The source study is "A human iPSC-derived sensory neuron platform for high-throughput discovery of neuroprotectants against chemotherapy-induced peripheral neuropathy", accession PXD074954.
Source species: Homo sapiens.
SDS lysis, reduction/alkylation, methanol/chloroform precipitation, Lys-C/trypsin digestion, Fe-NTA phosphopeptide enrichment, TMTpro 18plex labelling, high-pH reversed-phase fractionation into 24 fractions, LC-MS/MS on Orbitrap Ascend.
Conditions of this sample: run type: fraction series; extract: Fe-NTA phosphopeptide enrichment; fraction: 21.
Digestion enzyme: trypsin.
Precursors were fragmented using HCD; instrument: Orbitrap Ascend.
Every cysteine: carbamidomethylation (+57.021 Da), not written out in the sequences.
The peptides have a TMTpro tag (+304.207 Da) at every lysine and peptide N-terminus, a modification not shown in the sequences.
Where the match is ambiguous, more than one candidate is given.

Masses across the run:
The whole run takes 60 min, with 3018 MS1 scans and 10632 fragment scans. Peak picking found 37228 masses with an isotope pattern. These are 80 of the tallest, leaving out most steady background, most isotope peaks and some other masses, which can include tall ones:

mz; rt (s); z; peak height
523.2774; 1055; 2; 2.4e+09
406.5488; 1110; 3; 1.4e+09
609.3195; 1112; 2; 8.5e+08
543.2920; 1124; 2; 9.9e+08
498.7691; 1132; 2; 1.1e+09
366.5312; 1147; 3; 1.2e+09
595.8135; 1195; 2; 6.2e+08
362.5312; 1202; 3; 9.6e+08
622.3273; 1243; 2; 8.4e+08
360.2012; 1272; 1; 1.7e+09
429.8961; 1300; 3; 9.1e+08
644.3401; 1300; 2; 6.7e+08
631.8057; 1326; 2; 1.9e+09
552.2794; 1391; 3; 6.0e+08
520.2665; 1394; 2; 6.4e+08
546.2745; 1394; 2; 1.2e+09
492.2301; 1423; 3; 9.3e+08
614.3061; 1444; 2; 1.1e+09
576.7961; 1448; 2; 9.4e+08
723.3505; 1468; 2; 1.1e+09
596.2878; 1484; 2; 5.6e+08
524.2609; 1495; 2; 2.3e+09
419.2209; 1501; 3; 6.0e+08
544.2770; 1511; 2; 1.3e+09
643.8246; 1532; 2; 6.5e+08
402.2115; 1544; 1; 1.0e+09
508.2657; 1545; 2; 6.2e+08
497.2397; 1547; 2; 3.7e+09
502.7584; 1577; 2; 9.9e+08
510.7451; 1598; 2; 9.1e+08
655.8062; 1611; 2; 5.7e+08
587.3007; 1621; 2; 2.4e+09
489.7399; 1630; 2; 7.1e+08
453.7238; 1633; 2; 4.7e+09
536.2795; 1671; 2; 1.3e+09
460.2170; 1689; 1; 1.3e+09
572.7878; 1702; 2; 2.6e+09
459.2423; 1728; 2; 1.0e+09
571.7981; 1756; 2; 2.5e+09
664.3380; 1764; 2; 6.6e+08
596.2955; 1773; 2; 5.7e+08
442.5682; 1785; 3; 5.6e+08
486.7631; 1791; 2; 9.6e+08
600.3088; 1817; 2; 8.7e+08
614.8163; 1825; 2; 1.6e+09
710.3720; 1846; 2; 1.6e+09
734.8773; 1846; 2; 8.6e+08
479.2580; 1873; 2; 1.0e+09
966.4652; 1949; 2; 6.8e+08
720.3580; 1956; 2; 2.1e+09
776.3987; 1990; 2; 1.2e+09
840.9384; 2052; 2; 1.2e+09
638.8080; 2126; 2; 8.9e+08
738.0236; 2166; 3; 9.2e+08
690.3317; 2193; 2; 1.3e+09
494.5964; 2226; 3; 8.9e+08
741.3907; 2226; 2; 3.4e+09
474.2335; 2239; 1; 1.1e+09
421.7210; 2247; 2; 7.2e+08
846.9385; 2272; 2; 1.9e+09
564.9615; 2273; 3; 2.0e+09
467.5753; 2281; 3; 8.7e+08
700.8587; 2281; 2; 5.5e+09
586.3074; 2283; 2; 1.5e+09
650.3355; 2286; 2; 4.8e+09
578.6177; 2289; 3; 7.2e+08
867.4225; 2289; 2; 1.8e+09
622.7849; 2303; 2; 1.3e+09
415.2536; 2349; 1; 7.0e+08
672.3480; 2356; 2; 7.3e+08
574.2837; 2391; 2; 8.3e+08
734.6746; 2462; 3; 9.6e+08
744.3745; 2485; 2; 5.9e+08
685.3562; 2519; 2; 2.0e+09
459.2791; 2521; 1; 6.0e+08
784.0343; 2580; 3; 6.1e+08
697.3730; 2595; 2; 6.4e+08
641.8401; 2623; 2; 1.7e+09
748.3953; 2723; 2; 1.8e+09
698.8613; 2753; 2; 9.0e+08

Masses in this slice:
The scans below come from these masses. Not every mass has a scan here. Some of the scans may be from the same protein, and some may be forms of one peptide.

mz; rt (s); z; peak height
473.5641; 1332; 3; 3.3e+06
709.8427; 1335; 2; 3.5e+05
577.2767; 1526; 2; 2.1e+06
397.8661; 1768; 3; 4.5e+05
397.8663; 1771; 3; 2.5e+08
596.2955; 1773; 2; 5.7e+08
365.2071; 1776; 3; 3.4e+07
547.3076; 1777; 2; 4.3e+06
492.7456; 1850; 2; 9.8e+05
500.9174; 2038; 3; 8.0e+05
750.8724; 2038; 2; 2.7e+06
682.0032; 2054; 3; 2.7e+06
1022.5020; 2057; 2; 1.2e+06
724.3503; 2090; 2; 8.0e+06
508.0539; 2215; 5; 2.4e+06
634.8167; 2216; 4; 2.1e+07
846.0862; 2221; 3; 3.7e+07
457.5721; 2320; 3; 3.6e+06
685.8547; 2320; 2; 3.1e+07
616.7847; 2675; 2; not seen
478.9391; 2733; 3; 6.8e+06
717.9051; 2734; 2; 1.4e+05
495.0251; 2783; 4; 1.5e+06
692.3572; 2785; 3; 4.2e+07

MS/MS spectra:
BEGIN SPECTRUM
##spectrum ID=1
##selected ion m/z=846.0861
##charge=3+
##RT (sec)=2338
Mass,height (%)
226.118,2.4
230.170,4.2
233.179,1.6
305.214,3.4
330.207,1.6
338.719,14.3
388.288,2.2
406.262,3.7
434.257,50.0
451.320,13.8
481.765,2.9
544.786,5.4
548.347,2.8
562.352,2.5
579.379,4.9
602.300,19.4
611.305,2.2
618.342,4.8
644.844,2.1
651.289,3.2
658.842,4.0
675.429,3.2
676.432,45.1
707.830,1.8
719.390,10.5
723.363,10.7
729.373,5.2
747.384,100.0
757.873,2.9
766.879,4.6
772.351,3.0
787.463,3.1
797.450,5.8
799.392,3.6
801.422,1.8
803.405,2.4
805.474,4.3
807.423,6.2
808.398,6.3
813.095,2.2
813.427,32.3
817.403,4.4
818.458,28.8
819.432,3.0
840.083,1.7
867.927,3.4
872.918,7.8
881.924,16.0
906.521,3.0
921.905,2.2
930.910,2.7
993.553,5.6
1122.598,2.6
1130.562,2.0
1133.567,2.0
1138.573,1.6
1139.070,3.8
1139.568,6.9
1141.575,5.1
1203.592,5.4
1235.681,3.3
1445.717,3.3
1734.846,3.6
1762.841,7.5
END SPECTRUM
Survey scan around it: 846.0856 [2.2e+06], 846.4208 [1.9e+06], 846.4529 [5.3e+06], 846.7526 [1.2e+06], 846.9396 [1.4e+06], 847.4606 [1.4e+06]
Interpreted peaks: {"226.12": "internal PQ", "305.21": "tag ion", "330.21": "y3-NH3(2+)", "338.72": "y3(2+)", "451.32": "y1", "481.77": "b6(2+)", "544.79": "b8-H3PO4(2+)", "548.35": "b2", "562.35": "y2-NH3", "579.38": "y2", "602.30": "b9-H3PO4(2+)", "618.34": "y8(2+)", "651.29": "b9(2+)", "658.84": "b10-H3PO4(2+)", "676.43": "y3", "707.83": "b10(2+)", "723.36": "b11-H3PO4(2+)", "766.88": "b12-H3PO4(2+)", "772.35": "b11(2+)", "787.46": "y4-H2O", "803.41": "y12-H3PO4(2+)", "805.47": "y4", "813.43": "prec-H3PO4(3+)", "817.40": "b13-H3PO4(2+)", "840.08": "prec-H2O(3+)", "881.92": "b14-H3PO4(2+)", "906.52": "y5", "921.91": "b14-H2O(2+)", "930.91": "b14(2+)", "993.55": "y6", "1122.60": "y7", "1203.59": "b9-H3PO4", "1235.68": "y8", "1445.72": "b11-H3PO4", "1762.84": "b14-H3PO4"}
First choice: SRPTSEGS[Phospho]DIESTEPQK - probable, 95%

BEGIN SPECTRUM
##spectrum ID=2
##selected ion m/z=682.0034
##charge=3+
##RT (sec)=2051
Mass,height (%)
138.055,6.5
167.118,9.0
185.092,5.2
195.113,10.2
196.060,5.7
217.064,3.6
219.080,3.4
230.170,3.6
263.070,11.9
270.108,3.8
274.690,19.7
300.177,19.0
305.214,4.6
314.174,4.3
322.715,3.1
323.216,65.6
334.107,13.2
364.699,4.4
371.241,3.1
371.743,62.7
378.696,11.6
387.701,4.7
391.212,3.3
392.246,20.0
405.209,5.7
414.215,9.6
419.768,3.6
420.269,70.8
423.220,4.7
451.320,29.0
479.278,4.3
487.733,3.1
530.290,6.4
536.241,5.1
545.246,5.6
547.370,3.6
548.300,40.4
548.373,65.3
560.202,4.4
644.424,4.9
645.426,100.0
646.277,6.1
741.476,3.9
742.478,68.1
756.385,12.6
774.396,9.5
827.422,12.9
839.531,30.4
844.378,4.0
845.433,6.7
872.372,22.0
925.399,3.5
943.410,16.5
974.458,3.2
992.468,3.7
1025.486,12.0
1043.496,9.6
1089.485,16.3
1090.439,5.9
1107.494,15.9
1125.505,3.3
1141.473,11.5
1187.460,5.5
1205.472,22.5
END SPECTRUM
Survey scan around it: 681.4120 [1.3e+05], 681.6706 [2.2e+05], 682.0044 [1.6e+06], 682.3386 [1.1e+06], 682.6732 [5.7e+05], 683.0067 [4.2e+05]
Interpreted peaks: {"167.12": "internal PP-CO", "195.11": "internal PP", "219.08": "internal AM[Oxidation]", "263.07": "internal M[Oxidation]D", "274.69": "y2(2+)", "305.21": "tag ion", "323.22": "y3(2+)", "334.11": "internal AM[Oxidation]D", "371.74": "y4(2+)", "392.25": "b1", "420.27": "y5(2+)", "451.32": "y1", "479.28": "b2", "548.30": "b3-H3PO4", "548.37": "y2", "560.20": "internal PEAM[Oxidation]D", "645.43": "y3", "646.28": "b3", "742.48": "y4", "774.40": "b5-H3PO4", "839.53": "y5", "844.38": "a5", "845.43": "b6-H3PO4", "872.37": "b5", "925.40": "b6-H2O", "943.41": "b6", "992.47": "b7-H3PO4", "1090.44": "b7", "1107.49": "b8-H3PO4", "1141.47": "b8-CH4SO", "1187.46": "b8-H2O", "1205.47": "b8"}
First choice: SSS[Phospho]PEAM[Oxidation]DPPPPK - secure, 98%

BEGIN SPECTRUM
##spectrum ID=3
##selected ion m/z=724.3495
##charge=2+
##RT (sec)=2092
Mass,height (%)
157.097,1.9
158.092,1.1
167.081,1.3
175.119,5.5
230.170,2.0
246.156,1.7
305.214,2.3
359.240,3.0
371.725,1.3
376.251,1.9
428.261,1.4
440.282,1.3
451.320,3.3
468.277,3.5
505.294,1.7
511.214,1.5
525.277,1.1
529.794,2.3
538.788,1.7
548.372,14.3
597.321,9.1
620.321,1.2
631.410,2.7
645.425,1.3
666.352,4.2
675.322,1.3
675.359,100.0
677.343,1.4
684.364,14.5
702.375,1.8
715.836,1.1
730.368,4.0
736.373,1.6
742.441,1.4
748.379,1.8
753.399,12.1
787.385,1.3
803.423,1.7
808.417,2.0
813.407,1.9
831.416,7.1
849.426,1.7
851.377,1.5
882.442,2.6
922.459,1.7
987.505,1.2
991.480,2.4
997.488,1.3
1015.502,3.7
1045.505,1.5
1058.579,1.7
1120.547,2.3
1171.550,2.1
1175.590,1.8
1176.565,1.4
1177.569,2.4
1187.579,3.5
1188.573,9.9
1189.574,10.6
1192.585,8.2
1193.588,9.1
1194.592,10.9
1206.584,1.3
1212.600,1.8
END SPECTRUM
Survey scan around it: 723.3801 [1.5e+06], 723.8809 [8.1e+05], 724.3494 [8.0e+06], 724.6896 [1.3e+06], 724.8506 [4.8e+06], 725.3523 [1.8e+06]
Interpreted peaks: {"158.09": "y1-NH3", "175.12": "y1", "246.16": "y2", "305.21": "tag ion", "359.24": "y3", "428.26": "y4-H3PO4", "440.28": "a1", "468.28": "b1", "597.32": "b2", "675.36": "prec-H3PO4(2+)", "715.84": "prec-NH3(2+)", "753.40": "y7-H3PO4", "808.42": "b4", "851.38": "y7", "882.44": "y8-H3PO4", "922.46": "b5", "991.48": "b6-H3PO4", "1175.59": "b8-H3PO4"}
First choice: YEPNNS[Phospho]LAR - secure, 99%

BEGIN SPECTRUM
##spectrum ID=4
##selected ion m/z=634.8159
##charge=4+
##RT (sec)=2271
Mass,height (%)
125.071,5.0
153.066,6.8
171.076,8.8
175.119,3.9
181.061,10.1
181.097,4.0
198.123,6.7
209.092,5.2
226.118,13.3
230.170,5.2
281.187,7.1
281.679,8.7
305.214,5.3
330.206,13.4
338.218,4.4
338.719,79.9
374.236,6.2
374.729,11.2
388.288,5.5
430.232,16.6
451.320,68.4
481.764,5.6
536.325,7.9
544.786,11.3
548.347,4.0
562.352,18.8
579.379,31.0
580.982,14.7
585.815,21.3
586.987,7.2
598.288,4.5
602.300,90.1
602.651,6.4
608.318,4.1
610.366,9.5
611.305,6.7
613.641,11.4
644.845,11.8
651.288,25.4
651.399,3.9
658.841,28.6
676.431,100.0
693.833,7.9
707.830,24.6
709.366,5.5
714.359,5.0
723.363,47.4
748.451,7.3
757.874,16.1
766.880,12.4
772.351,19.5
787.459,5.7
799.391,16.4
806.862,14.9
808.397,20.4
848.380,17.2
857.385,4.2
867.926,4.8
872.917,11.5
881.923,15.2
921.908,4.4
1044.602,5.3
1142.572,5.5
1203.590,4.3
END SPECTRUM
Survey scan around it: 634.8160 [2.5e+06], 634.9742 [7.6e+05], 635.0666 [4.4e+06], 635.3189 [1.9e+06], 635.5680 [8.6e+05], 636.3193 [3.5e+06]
The same neutral mass as scan 1, in a different charge state. Recurring here: that scan's b6(2+), b9(2+), b10(2+), b11(2+), y1, y2, y3 and y3(2+).
Interpreted peaks: {"198.12": "internal PQ-CO", "226.12": "internal PQ", "281.68": "y2-NH3(2+)", "305.21": "tag ion", "330.21": "y3-NH3(2+)", "338.72": "y3(2+)", "451.32": "y1", "481.76": "b6(2+)", "544.79": "b8-H3PO4(2+)", "548.35": "b2", "562.35": "y2-NH3", "579.38": "y2", "602.30": "b9-H3PO4(2+)", "651.29": "b9(2+)", "658.84": "b10-H3PO4(2+)", "676.43": "y3", "707.83": "b10(2+)", "723.36": "b11-H3PO4(2+)", "766.88": "b12-H3PO4(2+)", "772.35": "b11(2+)", "787.46": "y4-H2O", "806.86": "b12-H2O(2+)", "857.39": "b13-H2O(2+)", "881.92": "b14-H3PO4(2+)", "921.91": "b14-H2O(2+)", "1203.59": "b9-H3PO4"}
First choice: SRPTSEGS[Phospho]DIESTEPQK - favoured, 70% or S[Phospho]RPTSEGSDIESTEPQK - outside chance, 20% or SRPTS[Phospho]EGSDIESTEPQK - outside chance, 5%

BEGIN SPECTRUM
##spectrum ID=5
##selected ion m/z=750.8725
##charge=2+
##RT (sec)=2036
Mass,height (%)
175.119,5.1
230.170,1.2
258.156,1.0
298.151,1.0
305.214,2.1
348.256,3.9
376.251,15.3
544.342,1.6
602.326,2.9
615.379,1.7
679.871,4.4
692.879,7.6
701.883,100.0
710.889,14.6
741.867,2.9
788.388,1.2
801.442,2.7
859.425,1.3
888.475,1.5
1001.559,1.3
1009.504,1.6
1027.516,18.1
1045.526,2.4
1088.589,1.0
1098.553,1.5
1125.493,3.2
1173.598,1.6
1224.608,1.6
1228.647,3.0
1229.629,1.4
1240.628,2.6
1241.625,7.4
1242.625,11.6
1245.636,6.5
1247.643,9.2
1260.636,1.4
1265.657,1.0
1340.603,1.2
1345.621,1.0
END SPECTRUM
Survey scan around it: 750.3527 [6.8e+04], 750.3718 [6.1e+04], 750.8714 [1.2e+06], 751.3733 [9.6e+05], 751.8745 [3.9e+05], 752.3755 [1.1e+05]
Interpreted peaks: {"175.12": "y1", "258.16": "y2-H3PO4", "305.21": "tag ion", "348.26": "a1", "376.25": "b1", "544.34": "b3", "602.33": "y6-H3PO4", "615.38": "b4", "701.88": "prec-H3PO4(2+)", "741.87": "prec-H2O(2+)", "788.39": "y8-H3PO4", "801.44": "b6", "859.43": "y9-H3PO4", "888.48": "b7", "1001.56": "b8", "1027.52": "y11-H3PO4", "1088.59": "b9", "1125.49": "y11", "1228.65": "b11-H3PO4"}
First choice: APAAGESLSGT[Phospho]R - secure, 98%

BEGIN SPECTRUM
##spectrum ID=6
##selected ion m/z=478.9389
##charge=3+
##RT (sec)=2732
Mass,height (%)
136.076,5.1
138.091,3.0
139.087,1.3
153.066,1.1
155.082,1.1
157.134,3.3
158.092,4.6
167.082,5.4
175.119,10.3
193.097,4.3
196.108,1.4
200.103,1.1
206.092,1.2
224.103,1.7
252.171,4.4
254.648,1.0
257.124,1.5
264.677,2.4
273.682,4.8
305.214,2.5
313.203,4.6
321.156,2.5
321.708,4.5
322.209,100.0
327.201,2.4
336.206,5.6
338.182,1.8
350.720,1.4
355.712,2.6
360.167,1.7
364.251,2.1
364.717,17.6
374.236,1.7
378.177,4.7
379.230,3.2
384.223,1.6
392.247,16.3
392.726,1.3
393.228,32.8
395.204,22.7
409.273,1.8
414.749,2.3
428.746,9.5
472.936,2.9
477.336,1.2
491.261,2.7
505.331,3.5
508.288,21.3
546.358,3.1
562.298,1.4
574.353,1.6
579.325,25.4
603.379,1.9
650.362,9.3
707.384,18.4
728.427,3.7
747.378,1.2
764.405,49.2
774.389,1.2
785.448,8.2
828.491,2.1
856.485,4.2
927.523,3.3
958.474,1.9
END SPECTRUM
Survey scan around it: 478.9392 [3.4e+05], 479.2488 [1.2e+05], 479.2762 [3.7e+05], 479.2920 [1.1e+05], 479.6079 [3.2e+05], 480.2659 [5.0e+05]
Interpreted peaks: {"136.08": "Y immonium", "139.09": "internal S[Dehydrated]P-CO", "155.08": "internal PG", "158.09": "y1-NH3", "167.08": "internal S[Dehydrated]P", "175.12": "y1", "200.10": "internal GAA", "206.09": "internal S[Dehydrated]PG-H2O", "224.10": "internal S[Dehydrated]PG", "254.65": "y4(2+)", "257.12": "internal GGAA", "305.21": "tag ion", "321.16": "y2-NH3", "338.18": "y2", "364.25": "a1", "378.18": "y3-NH3", "392.25": "b1", "395.20": "y3", "472.94": "prec-H2O(3+)", "477.34": "a2", "491.26": "y4-NH3", "505.33": "b2", "508.29": "y4", "546.36": "a3", "562.30": "y5-NH3", "574.35": "b3", "579.33": "y5", "650.36": "y6", "707.38": "y7", "728.43": "b5", "747.38": "y8-NH3", "764.41": "y8", "785.45": "b6", "828.49": "a7", "856.49": "b7", "927.52": "b8"}
First choice: SLS[Dehydrated]PGGAALGYR - probable, 90%

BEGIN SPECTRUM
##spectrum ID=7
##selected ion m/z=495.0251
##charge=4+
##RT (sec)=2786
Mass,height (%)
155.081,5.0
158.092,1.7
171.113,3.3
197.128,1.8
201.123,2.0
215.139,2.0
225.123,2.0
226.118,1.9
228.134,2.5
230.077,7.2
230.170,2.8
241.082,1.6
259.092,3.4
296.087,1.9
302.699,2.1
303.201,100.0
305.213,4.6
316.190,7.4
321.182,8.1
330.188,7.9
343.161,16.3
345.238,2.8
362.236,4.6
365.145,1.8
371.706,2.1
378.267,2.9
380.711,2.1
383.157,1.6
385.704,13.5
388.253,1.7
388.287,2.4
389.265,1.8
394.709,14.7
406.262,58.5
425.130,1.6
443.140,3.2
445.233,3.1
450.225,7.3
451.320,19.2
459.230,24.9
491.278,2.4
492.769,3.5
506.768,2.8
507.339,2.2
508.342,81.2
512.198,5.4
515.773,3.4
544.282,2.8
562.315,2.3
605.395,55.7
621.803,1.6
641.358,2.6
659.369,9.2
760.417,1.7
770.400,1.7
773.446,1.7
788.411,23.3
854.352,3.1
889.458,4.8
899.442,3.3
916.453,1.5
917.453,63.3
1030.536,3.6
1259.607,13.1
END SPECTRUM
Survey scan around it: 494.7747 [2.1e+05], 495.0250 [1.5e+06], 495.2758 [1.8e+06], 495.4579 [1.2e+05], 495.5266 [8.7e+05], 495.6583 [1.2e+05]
Interpreted peaks: {"155.08": "internal PG", "171.11": "internal LG", "228.13": "internal LGG", "230.08": "internal GGD", "241.08": "internal EE-H2O", "259.09": "internal EE", "303.20": "y3(2+)", "305.21": "tag ion", "343.16": "internal LGGD", "378.27": "a1", "383.16": "internal PS[Dehydrated]SE", "406.26": "b1", "451.32": "y1", "508.34": "y2", "512.20": "internal PS[Dehydrated]SEE", "605.40": "y3", "641.36": "b4-H2O", "659.37": "b4", "760.42": "a5", "770.40": "b5-H2O", "788.41": "b5", "889.46": "a6", "899.44": "b6-H2O", "917.45": "b6", "1030.54": "b7", "1259.61": "b10"}
First choice: TPS[Dehydrated]SEELGGDIPGK - uncertain, 45% or TPSS[Dehydrated]EELGGDIPGK - uncertain, 45%

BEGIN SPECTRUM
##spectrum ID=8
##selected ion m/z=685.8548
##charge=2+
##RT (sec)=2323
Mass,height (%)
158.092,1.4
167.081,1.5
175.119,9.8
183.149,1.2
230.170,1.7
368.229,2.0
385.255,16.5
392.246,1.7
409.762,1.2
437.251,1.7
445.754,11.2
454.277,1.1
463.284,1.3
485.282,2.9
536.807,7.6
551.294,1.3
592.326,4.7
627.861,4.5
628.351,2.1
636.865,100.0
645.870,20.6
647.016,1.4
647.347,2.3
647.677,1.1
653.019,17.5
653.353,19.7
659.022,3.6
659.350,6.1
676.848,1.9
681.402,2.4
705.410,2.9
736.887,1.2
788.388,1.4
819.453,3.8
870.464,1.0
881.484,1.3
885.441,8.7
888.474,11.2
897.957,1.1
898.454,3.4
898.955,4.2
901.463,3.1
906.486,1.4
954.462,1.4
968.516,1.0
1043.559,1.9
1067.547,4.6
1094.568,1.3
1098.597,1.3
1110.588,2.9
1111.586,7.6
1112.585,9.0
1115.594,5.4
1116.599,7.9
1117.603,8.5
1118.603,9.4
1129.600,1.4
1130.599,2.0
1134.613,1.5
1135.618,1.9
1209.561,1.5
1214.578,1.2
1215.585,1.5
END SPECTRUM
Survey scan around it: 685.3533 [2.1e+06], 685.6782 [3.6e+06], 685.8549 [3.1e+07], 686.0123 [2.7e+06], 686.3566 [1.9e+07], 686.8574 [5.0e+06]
Interpreted peaks: {"158.09": "y1-NH3", "175.12": "y1", "368.23": "y3-NH3", "385.26": "y3", "392.25": "b1", "454.28": "y4-H3PO4", "463.28": "b2", "592.33": "b3", "636.87": "prec-H3PO4(2+)", "676.85": "prec-H2O(2+)", "681.40": "y6-H3PO4", "705.41": "b4", "819.45": "b5", "881.48": "y8-H3PO4", "888.47": "b6-H3PO4"}
First choice: SAELNS[Phospho]PLR - secure, 99%

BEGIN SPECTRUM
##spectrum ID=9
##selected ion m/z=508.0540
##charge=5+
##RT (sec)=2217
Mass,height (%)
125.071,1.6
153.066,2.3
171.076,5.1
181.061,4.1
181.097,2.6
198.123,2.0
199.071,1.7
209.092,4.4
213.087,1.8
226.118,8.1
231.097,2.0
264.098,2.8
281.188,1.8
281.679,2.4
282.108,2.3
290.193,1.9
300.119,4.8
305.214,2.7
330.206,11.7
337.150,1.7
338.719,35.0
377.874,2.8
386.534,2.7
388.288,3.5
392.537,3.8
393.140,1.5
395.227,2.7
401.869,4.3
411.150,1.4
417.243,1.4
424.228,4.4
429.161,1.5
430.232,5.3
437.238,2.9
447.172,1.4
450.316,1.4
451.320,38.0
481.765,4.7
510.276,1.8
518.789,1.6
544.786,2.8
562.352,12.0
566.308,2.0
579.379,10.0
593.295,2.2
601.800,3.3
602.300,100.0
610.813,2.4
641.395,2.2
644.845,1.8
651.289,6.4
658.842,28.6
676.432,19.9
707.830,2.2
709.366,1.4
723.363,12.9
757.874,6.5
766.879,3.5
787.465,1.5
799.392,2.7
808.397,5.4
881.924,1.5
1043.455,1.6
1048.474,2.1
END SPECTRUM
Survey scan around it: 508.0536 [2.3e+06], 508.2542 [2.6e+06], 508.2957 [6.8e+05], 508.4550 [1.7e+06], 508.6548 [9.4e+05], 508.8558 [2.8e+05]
The same neutral mass as scan 1, at another charge, but 2 min earlier. Shared peaks include scan 1's b6(2+), b9(2+), b10(2+), y1, y2, y3 and y3(2+).
Interpreted peaks: {"198.12": "internal PQ-CO", "213.09": "internal TE-H2O", "226.12": "internal PQ", "231.10": "internal TE", "281.68": "y2-NH3(2+)", "290.19": "y2(2+)", "305.21": "tag ion", "330.21": "y3-NH3(2+)", "338.72": "y3(2+)", "417.24": "b5(2+)", "447.17": "internal ESTE", "451.32": "y1", "481.77": "b6(2+)", "510.28": "b7(2+)", "544.79": "b8-H3PO4(2+)", "562.35": "y2-NH3", "579.38": "y2", "602.30": "b9-H3PO4(2+)", "651.29": "b9(2+)", "658.84": "b10-H3PO4(2+)", "676.43": "y3", "707.83": "b10(2+)", "723.36": "b11-H3PO4(2+)", "766.88": "b12-H3PO4(2+)", "787.47": "y4-H2O", "881.92": "b14-H3PO4(2+)"}
First choice: SRPTSEGS[Phospho]DIESTEPQK - secure, 99%

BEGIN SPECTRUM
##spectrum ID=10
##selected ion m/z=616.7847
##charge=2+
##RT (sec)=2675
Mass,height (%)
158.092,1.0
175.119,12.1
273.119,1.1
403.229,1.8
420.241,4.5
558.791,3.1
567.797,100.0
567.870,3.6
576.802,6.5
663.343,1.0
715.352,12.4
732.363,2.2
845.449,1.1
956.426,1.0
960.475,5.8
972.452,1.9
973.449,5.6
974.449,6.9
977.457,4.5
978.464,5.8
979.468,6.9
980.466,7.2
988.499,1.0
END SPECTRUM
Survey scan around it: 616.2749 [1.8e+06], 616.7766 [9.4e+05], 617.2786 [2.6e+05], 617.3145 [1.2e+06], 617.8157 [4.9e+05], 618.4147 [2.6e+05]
Interpreted peaks: {"158.09": "y1-NH3", "175.12": "y1", "273.12": "y2-NH3", "403.23": "y3", "420.24": "b1", "567.80": "prec-H3PO4(2+)", "663.34": "b3", "715.35": "y6-H3PO4", "732.36": "b4-H3PO4", "845.45": "b5-H3PO4", "960.48": "b6-H3PO4"}
First choice: DGWS[Phospho]LDR - secure, 99%

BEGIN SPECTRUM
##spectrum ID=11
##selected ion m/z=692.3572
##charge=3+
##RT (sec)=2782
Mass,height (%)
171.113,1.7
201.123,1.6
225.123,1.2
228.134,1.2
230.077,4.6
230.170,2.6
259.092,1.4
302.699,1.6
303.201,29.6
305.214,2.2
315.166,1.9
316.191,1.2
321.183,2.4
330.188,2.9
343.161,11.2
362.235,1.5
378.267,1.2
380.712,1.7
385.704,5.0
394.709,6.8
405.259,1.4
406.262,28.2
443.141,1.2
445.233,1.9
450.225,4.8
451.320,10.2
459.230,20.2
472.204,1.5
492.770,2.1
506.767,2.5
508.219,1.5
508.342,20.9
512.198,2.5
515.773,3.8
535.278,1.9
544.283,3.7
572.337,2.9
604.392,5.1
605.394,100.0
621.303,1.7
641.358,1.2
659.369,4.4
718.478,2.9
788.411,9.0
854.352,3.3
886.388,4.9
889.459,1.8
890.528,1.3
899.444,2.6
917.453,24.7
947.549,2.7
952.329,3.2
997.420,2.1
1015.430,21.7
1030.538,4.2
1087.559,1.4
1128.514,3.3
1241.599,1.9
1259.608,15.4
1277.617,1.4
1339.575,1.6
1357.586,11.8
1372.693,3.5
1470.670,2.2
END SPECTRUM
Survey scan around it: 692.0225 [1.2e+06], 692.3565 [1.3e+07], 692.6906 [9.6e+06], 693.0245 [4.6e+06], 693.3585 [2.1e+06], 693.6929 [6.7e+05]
Interpreted peaks: {"171.11": "internal LG", "228.13": "internal LGG", "230.08": "internal GGD", "259.09": "internal EE", "303.20": "y3(2+)", "305.21": "tag ion", "343.16": "internal LGGD", "378.27": "a1", "406.26": "b1", "451.32": "y1", "508.34": "y2", "572.34": "b3-H3PO4", "605.39": "y3", "659.37": "b4-H3PO4", "718.48": "y4", "788.41": "b5-H3PO4", "886.39": "b5", "890.53": "y6", "917.45": "b6-H3PO4", "947.55": "y7", "997.42": "b6-H2O", "1015.43": "b6", "1030.54": "b7-H3PO4", "1087.56": "b8-H3PO4", "1128.51": "b7", "1259.61": "b10-H3PO4", "1339.58": "b10-H2O", "1357.59": "b10", "1372.69": "b11-H3PO4", "1470.67": "b11"}
First choice: TPS[Phospho]SEELGGDIPGK - favoured, 65% or TPSS[Phospho]EELGGDIPGK - outside chance, 30%

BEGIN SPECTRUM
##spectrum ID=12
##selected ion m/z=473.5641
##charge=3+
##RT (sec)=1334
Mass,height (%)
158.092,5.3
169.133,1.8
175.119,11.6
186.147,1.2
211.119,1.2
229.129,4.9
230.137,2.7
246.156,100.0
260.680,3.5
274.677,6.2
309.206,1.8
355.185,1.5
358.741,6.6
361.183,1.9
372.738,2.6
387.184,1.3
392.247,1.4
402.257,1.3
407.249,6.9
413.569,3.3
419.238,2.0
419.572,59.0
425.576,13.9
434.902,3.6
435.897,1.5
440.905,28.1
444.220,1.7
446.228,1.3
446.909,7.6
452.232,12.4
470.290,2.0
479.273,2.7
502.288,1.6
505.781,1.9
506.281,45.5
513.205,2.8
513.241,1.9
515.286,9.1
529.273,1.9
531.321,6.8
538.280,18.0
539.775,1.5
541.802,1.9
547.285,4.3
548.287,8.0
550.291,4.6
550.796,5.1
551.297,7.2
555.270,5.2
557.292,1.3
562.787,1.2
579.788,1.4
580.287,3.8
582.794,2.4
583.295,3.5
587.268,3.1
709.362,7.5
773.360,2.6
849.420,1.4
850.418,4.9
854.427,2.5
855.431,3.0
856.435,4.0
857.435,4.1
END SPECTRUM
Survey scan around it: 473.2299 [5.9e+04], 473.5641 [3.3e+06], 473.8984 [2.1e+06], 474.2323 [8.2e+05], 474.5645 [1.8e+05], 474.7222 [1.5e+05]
Interpreted peaks: {"158.09": "y1-NH3", "175.12": "y1", "229.13": "y2-NH3", "246.16": "y2", "274.68": "b2(2+)", "361.18": "y3", "372.74": "b4(2+)", "387.18": "y7-H3PO4(2+)", "392.25": "b1", "407.25": "b5-H3PO4(2+)", "440.91": "prec-H3PO4(3+)", "444.22": "y4-CH4SO", "452.23": "prec-CH4SO(3+)", "531.32": "b2-NH3", "538.28": "b7-H3PO4(2+)", "587.27": "b7(2+)", "773.36": "y7-H3PO4"}
First choice: SRPVS[Phospho]M[Oxidation]DAR - secure, 99%

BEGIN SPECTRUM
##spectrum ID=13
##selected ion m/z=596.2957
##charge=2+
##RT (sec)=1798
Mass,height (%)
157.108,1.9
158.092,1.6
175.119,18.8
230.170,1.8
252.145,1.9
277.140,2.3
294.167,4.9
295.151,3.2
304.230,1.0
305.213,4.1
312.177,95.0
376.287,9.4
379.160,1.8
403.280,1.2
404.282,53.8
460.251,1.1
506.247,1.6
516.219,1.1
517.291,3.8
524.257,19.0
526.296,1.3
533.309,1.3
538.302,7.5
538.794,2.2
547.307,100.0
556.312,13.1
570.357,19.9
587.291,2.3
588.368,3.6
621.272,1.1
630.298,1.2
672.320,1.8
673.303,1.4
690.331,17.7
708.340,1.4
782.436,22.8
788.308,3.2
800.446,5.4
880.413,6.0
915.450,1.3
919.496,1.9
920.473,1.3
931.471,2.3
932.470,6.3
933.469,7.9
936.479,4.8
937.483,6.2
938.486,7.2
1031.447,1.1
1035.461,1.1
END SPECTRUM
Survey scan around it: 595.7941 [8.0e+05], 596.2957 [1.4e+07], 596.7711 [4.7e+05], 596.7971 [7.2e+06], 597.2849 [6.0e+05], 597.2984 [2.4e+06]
Interpreted peaks: {"157.11": "y1-H2O", "158.09": "y1-NH3", "175.12": "y1", "294.17": "y2-H2O", "295.15": "y2-NH3", "305.21": "tag ion", "312.18": "y2", "376.29": "a1", "404.28": "b1", "460.25": "b6-H3PO4(2+)", "506.25": "y4-H2O", "524.26": "y4", "547.31": "prec-H3PO4(2+)", "570.36": "b3-H3PO4", "587.29": "prec-H2O(2+)", "690.33": "y6-H3PO4", "782.44": "b5-H3PO4", "788.31": "y6", "880.41": "b5", "919.50": "b6-H3PO4"}
First choice: VPS[Phospho]PDHR - secure, 99%

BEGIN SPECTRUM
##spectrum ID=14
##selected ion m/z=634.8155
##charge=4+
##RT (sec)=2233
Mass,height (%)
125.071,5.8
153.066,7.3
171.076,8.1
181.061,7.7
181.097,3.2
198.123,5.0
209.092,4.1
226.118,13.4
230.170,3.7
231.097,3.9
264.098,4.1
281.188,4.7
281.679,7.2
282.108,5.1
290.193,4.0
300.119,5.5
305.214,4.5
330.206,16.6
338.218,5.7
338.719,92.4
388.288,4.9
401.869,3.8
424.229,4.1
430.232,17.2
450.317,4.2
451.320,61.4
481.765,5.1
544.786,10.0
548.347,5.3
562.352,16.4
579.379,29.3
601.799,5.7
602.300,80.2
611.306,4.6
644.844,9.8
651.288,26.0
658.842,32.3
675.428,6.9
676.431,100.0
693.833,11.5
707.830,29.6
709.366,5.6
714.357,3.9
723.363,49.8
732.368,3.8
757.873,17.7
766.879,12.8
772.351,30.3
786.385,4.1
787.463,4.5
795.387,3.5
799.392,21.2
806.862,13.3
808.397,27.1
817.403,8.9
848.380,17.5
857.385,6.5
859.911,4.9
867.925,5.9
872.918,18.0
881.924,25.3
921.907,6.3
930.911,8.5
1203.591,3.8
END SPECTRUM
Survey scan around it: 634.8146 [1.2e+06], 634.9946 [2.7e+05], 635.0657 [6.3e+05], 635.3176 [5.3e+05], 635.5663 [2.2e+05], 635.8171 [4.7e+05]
Same neutral mass as scan 9, at another charge and at about the same time. Shared peaks include that scan's b6(2+), b9(2+), b10(2+), y1, y2, y2(2+), y3 and y3(2+).
Interpreted peaks: {"198.12": "internal PQ-CO", "226.12": "internal PQ", "231.10": "internal TE", "281.68": "y2-NH3(2+)", "290.19": "y2(2+)", "305.21": "tag ion", "330.21": "y3-NH3(2+)", "338.72": "y3(2+)", "451.32": "y1", "481.77": "b6(2+)", "544.79": "b8-H3PO4(2+)", "548.35": "b2", "562.35": "y2-NH3", "579.38": "y2", "602.30": "b9-H3PO4(2+)", "651.29": "b9(2+)", "658.84": "b10-H3PO4(2+)", "676.43": "y3", "707.83": "b10(2+)", "723.36": "b11-H3PO4(2+)", "766.88": "b12-H3PO4(2+)", "772.35": "b11(2+)", "787.46": "y4-H2O", "806.86": "b12-H2O(2+)", "817.40": "b13-H3PO4(2+)", "857.39": "b13-H2O(2+)", "881.92": "b14-H3PO4(2+)", "921.91": "b14-H2O(2+)", "930.91": "b14(2+)", "1203.59": "b9-H3PO4"}
First choice: SRPTSEGS[Phospho]DIESTEPQK - probable, 90% or SRPTS[Phospho]EGSDIESTEPQK - outside chance, 5%

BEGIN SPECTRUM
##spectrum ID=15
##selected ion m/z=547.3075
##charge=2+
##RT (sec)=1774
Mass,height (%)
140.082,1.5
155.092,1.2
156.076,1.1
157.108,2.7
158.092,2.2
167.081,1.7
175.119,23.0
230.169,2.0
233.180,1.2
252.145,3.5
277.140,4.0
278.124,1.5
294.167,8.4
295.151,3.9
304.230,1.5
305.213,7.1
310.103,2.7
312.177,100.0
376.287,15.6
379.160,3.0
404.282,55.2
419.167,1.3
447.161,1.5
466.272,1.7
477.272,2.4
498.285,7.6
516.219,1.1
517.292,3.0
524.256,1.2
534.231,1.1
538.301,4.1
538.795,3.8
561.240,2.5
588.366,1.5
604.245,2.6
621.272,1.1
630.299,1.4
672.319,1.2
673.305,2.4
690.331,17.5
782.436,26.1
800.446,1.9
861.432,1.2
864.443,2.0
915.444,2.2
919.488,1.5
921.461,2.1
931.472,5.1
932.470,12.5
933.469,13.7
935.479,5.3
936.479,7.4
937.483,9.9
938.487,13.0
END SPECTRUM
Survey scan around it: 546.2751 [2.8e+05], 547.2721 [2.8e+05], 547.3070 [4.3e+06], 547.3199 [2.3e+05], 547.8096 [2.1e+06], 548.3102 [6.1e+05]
Compared with scan 13, this peptide measures about 97.98 Da lighter. Shared peaks include scan 13's b1, y1, y2 and y4. Moved by the same mass: that scan's b5 to 782.44, y6 to 690.33.
Interpreted peaks: {"157.11": "y1-H2O", "158.09": "y1-NH3", "167.08": "internal PS[Dehydrated]", "175.12": "y1", "294.17": "y2-H2O", "295.15": "y2-NH3", "305.21": "tag ion", "312.18": "y2", "376.29": "a1", "379.16": "internal PS[Dehydrated]PD", "404.28": "b1", "419.17": "internal S[Dehydrated]PDH", "516.22": "internal PS[Dehydrated]PDH", "524.26": "y4", "538.30": "prec-H2O(2+)", "538.80": "prec-NH3(2+)", "672.32": "y6-H2O", "673.31": "y6-NH3", "690.33": "y6", "782.44": "b5", "919.49": "b6"}
First choice: VPS[Dehydrated]PDHR - probable, 85%

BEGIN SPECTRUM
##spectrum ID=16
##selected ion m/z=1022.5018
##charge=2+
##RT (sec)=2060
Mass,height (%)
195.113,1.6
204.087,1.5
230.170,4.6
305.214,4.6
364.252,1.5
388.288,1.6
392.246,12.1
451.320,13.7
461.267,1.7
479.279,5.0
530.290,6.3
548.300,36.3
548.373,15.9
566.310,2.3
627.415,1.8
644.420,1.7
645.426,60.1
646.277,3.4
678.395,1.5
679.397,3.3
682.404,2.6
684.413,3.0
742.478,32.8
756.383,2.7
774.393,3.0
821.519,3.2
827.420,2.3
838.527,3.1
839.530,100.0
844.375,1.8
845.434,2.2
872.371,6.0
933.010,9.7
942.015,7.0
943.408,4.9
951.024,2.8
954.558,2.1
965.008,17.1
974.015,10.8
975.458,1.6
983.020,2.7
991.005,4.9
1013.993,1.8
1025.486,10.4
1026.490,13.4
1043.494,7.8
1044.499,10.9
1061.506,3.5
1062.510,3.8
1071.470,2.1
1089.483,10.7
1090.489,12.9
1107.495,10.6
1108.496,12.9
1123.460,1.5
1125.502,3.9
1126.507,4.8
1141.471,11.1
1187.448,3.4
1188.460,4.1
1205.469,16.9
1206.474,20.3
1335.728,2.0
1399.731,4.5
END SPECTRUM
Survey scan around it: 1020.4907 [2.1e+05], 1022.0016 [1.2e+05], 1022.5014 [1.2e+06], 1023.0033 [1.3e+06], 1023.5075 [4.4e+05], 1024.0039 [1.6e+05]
Same neutral mass as scan 2, in a different charge state and at about the same time. Shared peaks include scan 2's b5, b6, b8, y1, y2, y3, y4 and y5.
Interpreted peaks: {"195.11": "internal PP", "305.21": "tag ion", "364.25": "a1", "392.25": "b1", "451.32": "y1", "461.27": "b2-H2O", "479.28": "b2", "548.30": "b3-H3PO4", "548.37": "y2", "627.42": "y3-H2O", "645.43": "y3", "646.28": "b3", "742.48": "y4", "774.39": "b5-H3PO4", "839.53": "y5", "844.38": "a5", "845.43": "b6-H3PO4", "872.37": "b5", "943.41": "b6", "954.56": "y6", "1013.99": "prec-NH3(2+)", "1107.50": "b8-H3PO4", "1108.50": "b8-H3PO4+i", "1141.47": "b8-CH4SO", "1205.47": "b8", "1206.47": "b8+i"}
First choice: SSS[Phospho]PEAM[Oxidation]DPPPPK - secure, 99%

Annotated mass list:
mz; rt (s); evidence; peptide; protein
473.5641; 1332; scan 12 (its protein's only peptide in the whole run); SRPVS[Phospho]M[Oxidation]DAR; STK10 (rests on one peptide)
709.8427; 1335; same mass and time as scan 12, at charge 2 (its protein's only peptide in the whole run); SRPVS[Phospho]M[Oxidation]DAR; STK10 (rests on one peptide)
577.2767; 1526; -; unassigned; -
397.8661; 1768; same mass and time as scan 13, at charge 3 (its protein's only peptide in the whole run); VPS[Phospho]PDHR; PRPF38A (rests on one peptide)
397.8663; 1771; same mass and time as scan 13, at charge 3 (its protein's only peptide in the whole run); VPS[Phospho]PDHR; PRPF38A (rests on one peptide)
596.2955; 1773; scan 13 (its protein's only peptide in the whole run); VPS[Phospho]PDHR; PRPF38A (rests on one peptide)
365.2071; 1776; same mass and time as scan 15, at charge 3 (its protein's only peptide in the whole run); VPS[Dehydrated]PDHR; PRPF38A (rests on one peptide)
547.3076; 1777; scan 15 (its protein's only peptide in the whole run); VPS[Dehydrated]PDHR; PRPF38A (rests on one peptide)
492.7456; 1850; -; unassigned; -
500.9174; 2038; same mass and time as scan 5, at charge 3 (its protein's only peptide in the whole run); APAAGESLSGT[Phospho]R; TBC1D10A (rests on one peptide)
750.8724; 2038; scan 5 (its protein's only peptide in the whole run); APAAGESLSGT[Phospho]R; TBC1D10A (rests on one peptide)
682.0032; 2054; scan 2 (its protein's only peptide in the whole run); SSS[Phospho]PEAM[Oxidation]DPPPPK; ZNF580 (rests on one peptide)
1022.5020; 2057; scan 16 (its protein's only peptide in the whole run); SSS[Phospho]PEAM[Oxidation]DPPPPK; ZNF580 (rests on one peptide)
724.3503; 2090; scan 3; YEPNNS[Phospho]LAR; PLCB1
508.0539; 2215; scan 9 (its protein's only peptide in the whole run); SRPTSEGS[Phospho]DIESTEPQK; LARP7 (rests on one peptide)
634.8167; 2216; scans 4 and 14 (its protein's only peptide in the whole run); SRPTSEGS[Phospho]DIESTEPQK (site uncertain); LARP7 (rests on one peptide)
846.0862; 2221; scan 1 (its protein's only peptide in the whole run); SRPTSEGS[Phospho]DIESTEPQK; LARP7 (rests on one peptide)
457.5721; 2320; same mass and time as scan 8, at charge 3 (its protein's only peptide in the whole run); SAELNS[Phospho]PLR; KIZ (rests on one peptide)
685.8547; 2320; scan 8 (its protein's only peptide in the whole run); SAELNS[Phospho]PLR; KIZ (rests on one peptide)
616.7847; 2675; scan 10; DGWS[Phospho]LDR; RBM15
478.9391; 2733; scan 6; SLS[Dehydrated]PGGAALGYR; RBM15
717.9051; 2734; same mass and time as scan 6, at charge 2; SLS[Dehydrated]PGGAALGYR; RBM15
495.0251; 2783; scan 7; TPS[Dehydrated]SEELGGDIPGK (site uncertain); PLCB1
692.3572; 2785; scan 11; TPS[Phospho]SEELGGDIPGK (site uncertain); PLCB1

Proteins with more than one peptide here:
- Scans 3, 7 and 11: 2 peptides of 1-phosphatidylinositol 4,5-bisphosphate phosphodiesterase beta-1 (PLCB1, Q9NQ66). These scans cover residues 278-286 and 1197-1210 of its 1216 residues.
- Scans 6 and 10: 2 peptides of RNA-binding protein 15 (RBM15, Q96T37). These scans cover residues 292-303 and 619-625 of its 977 residues.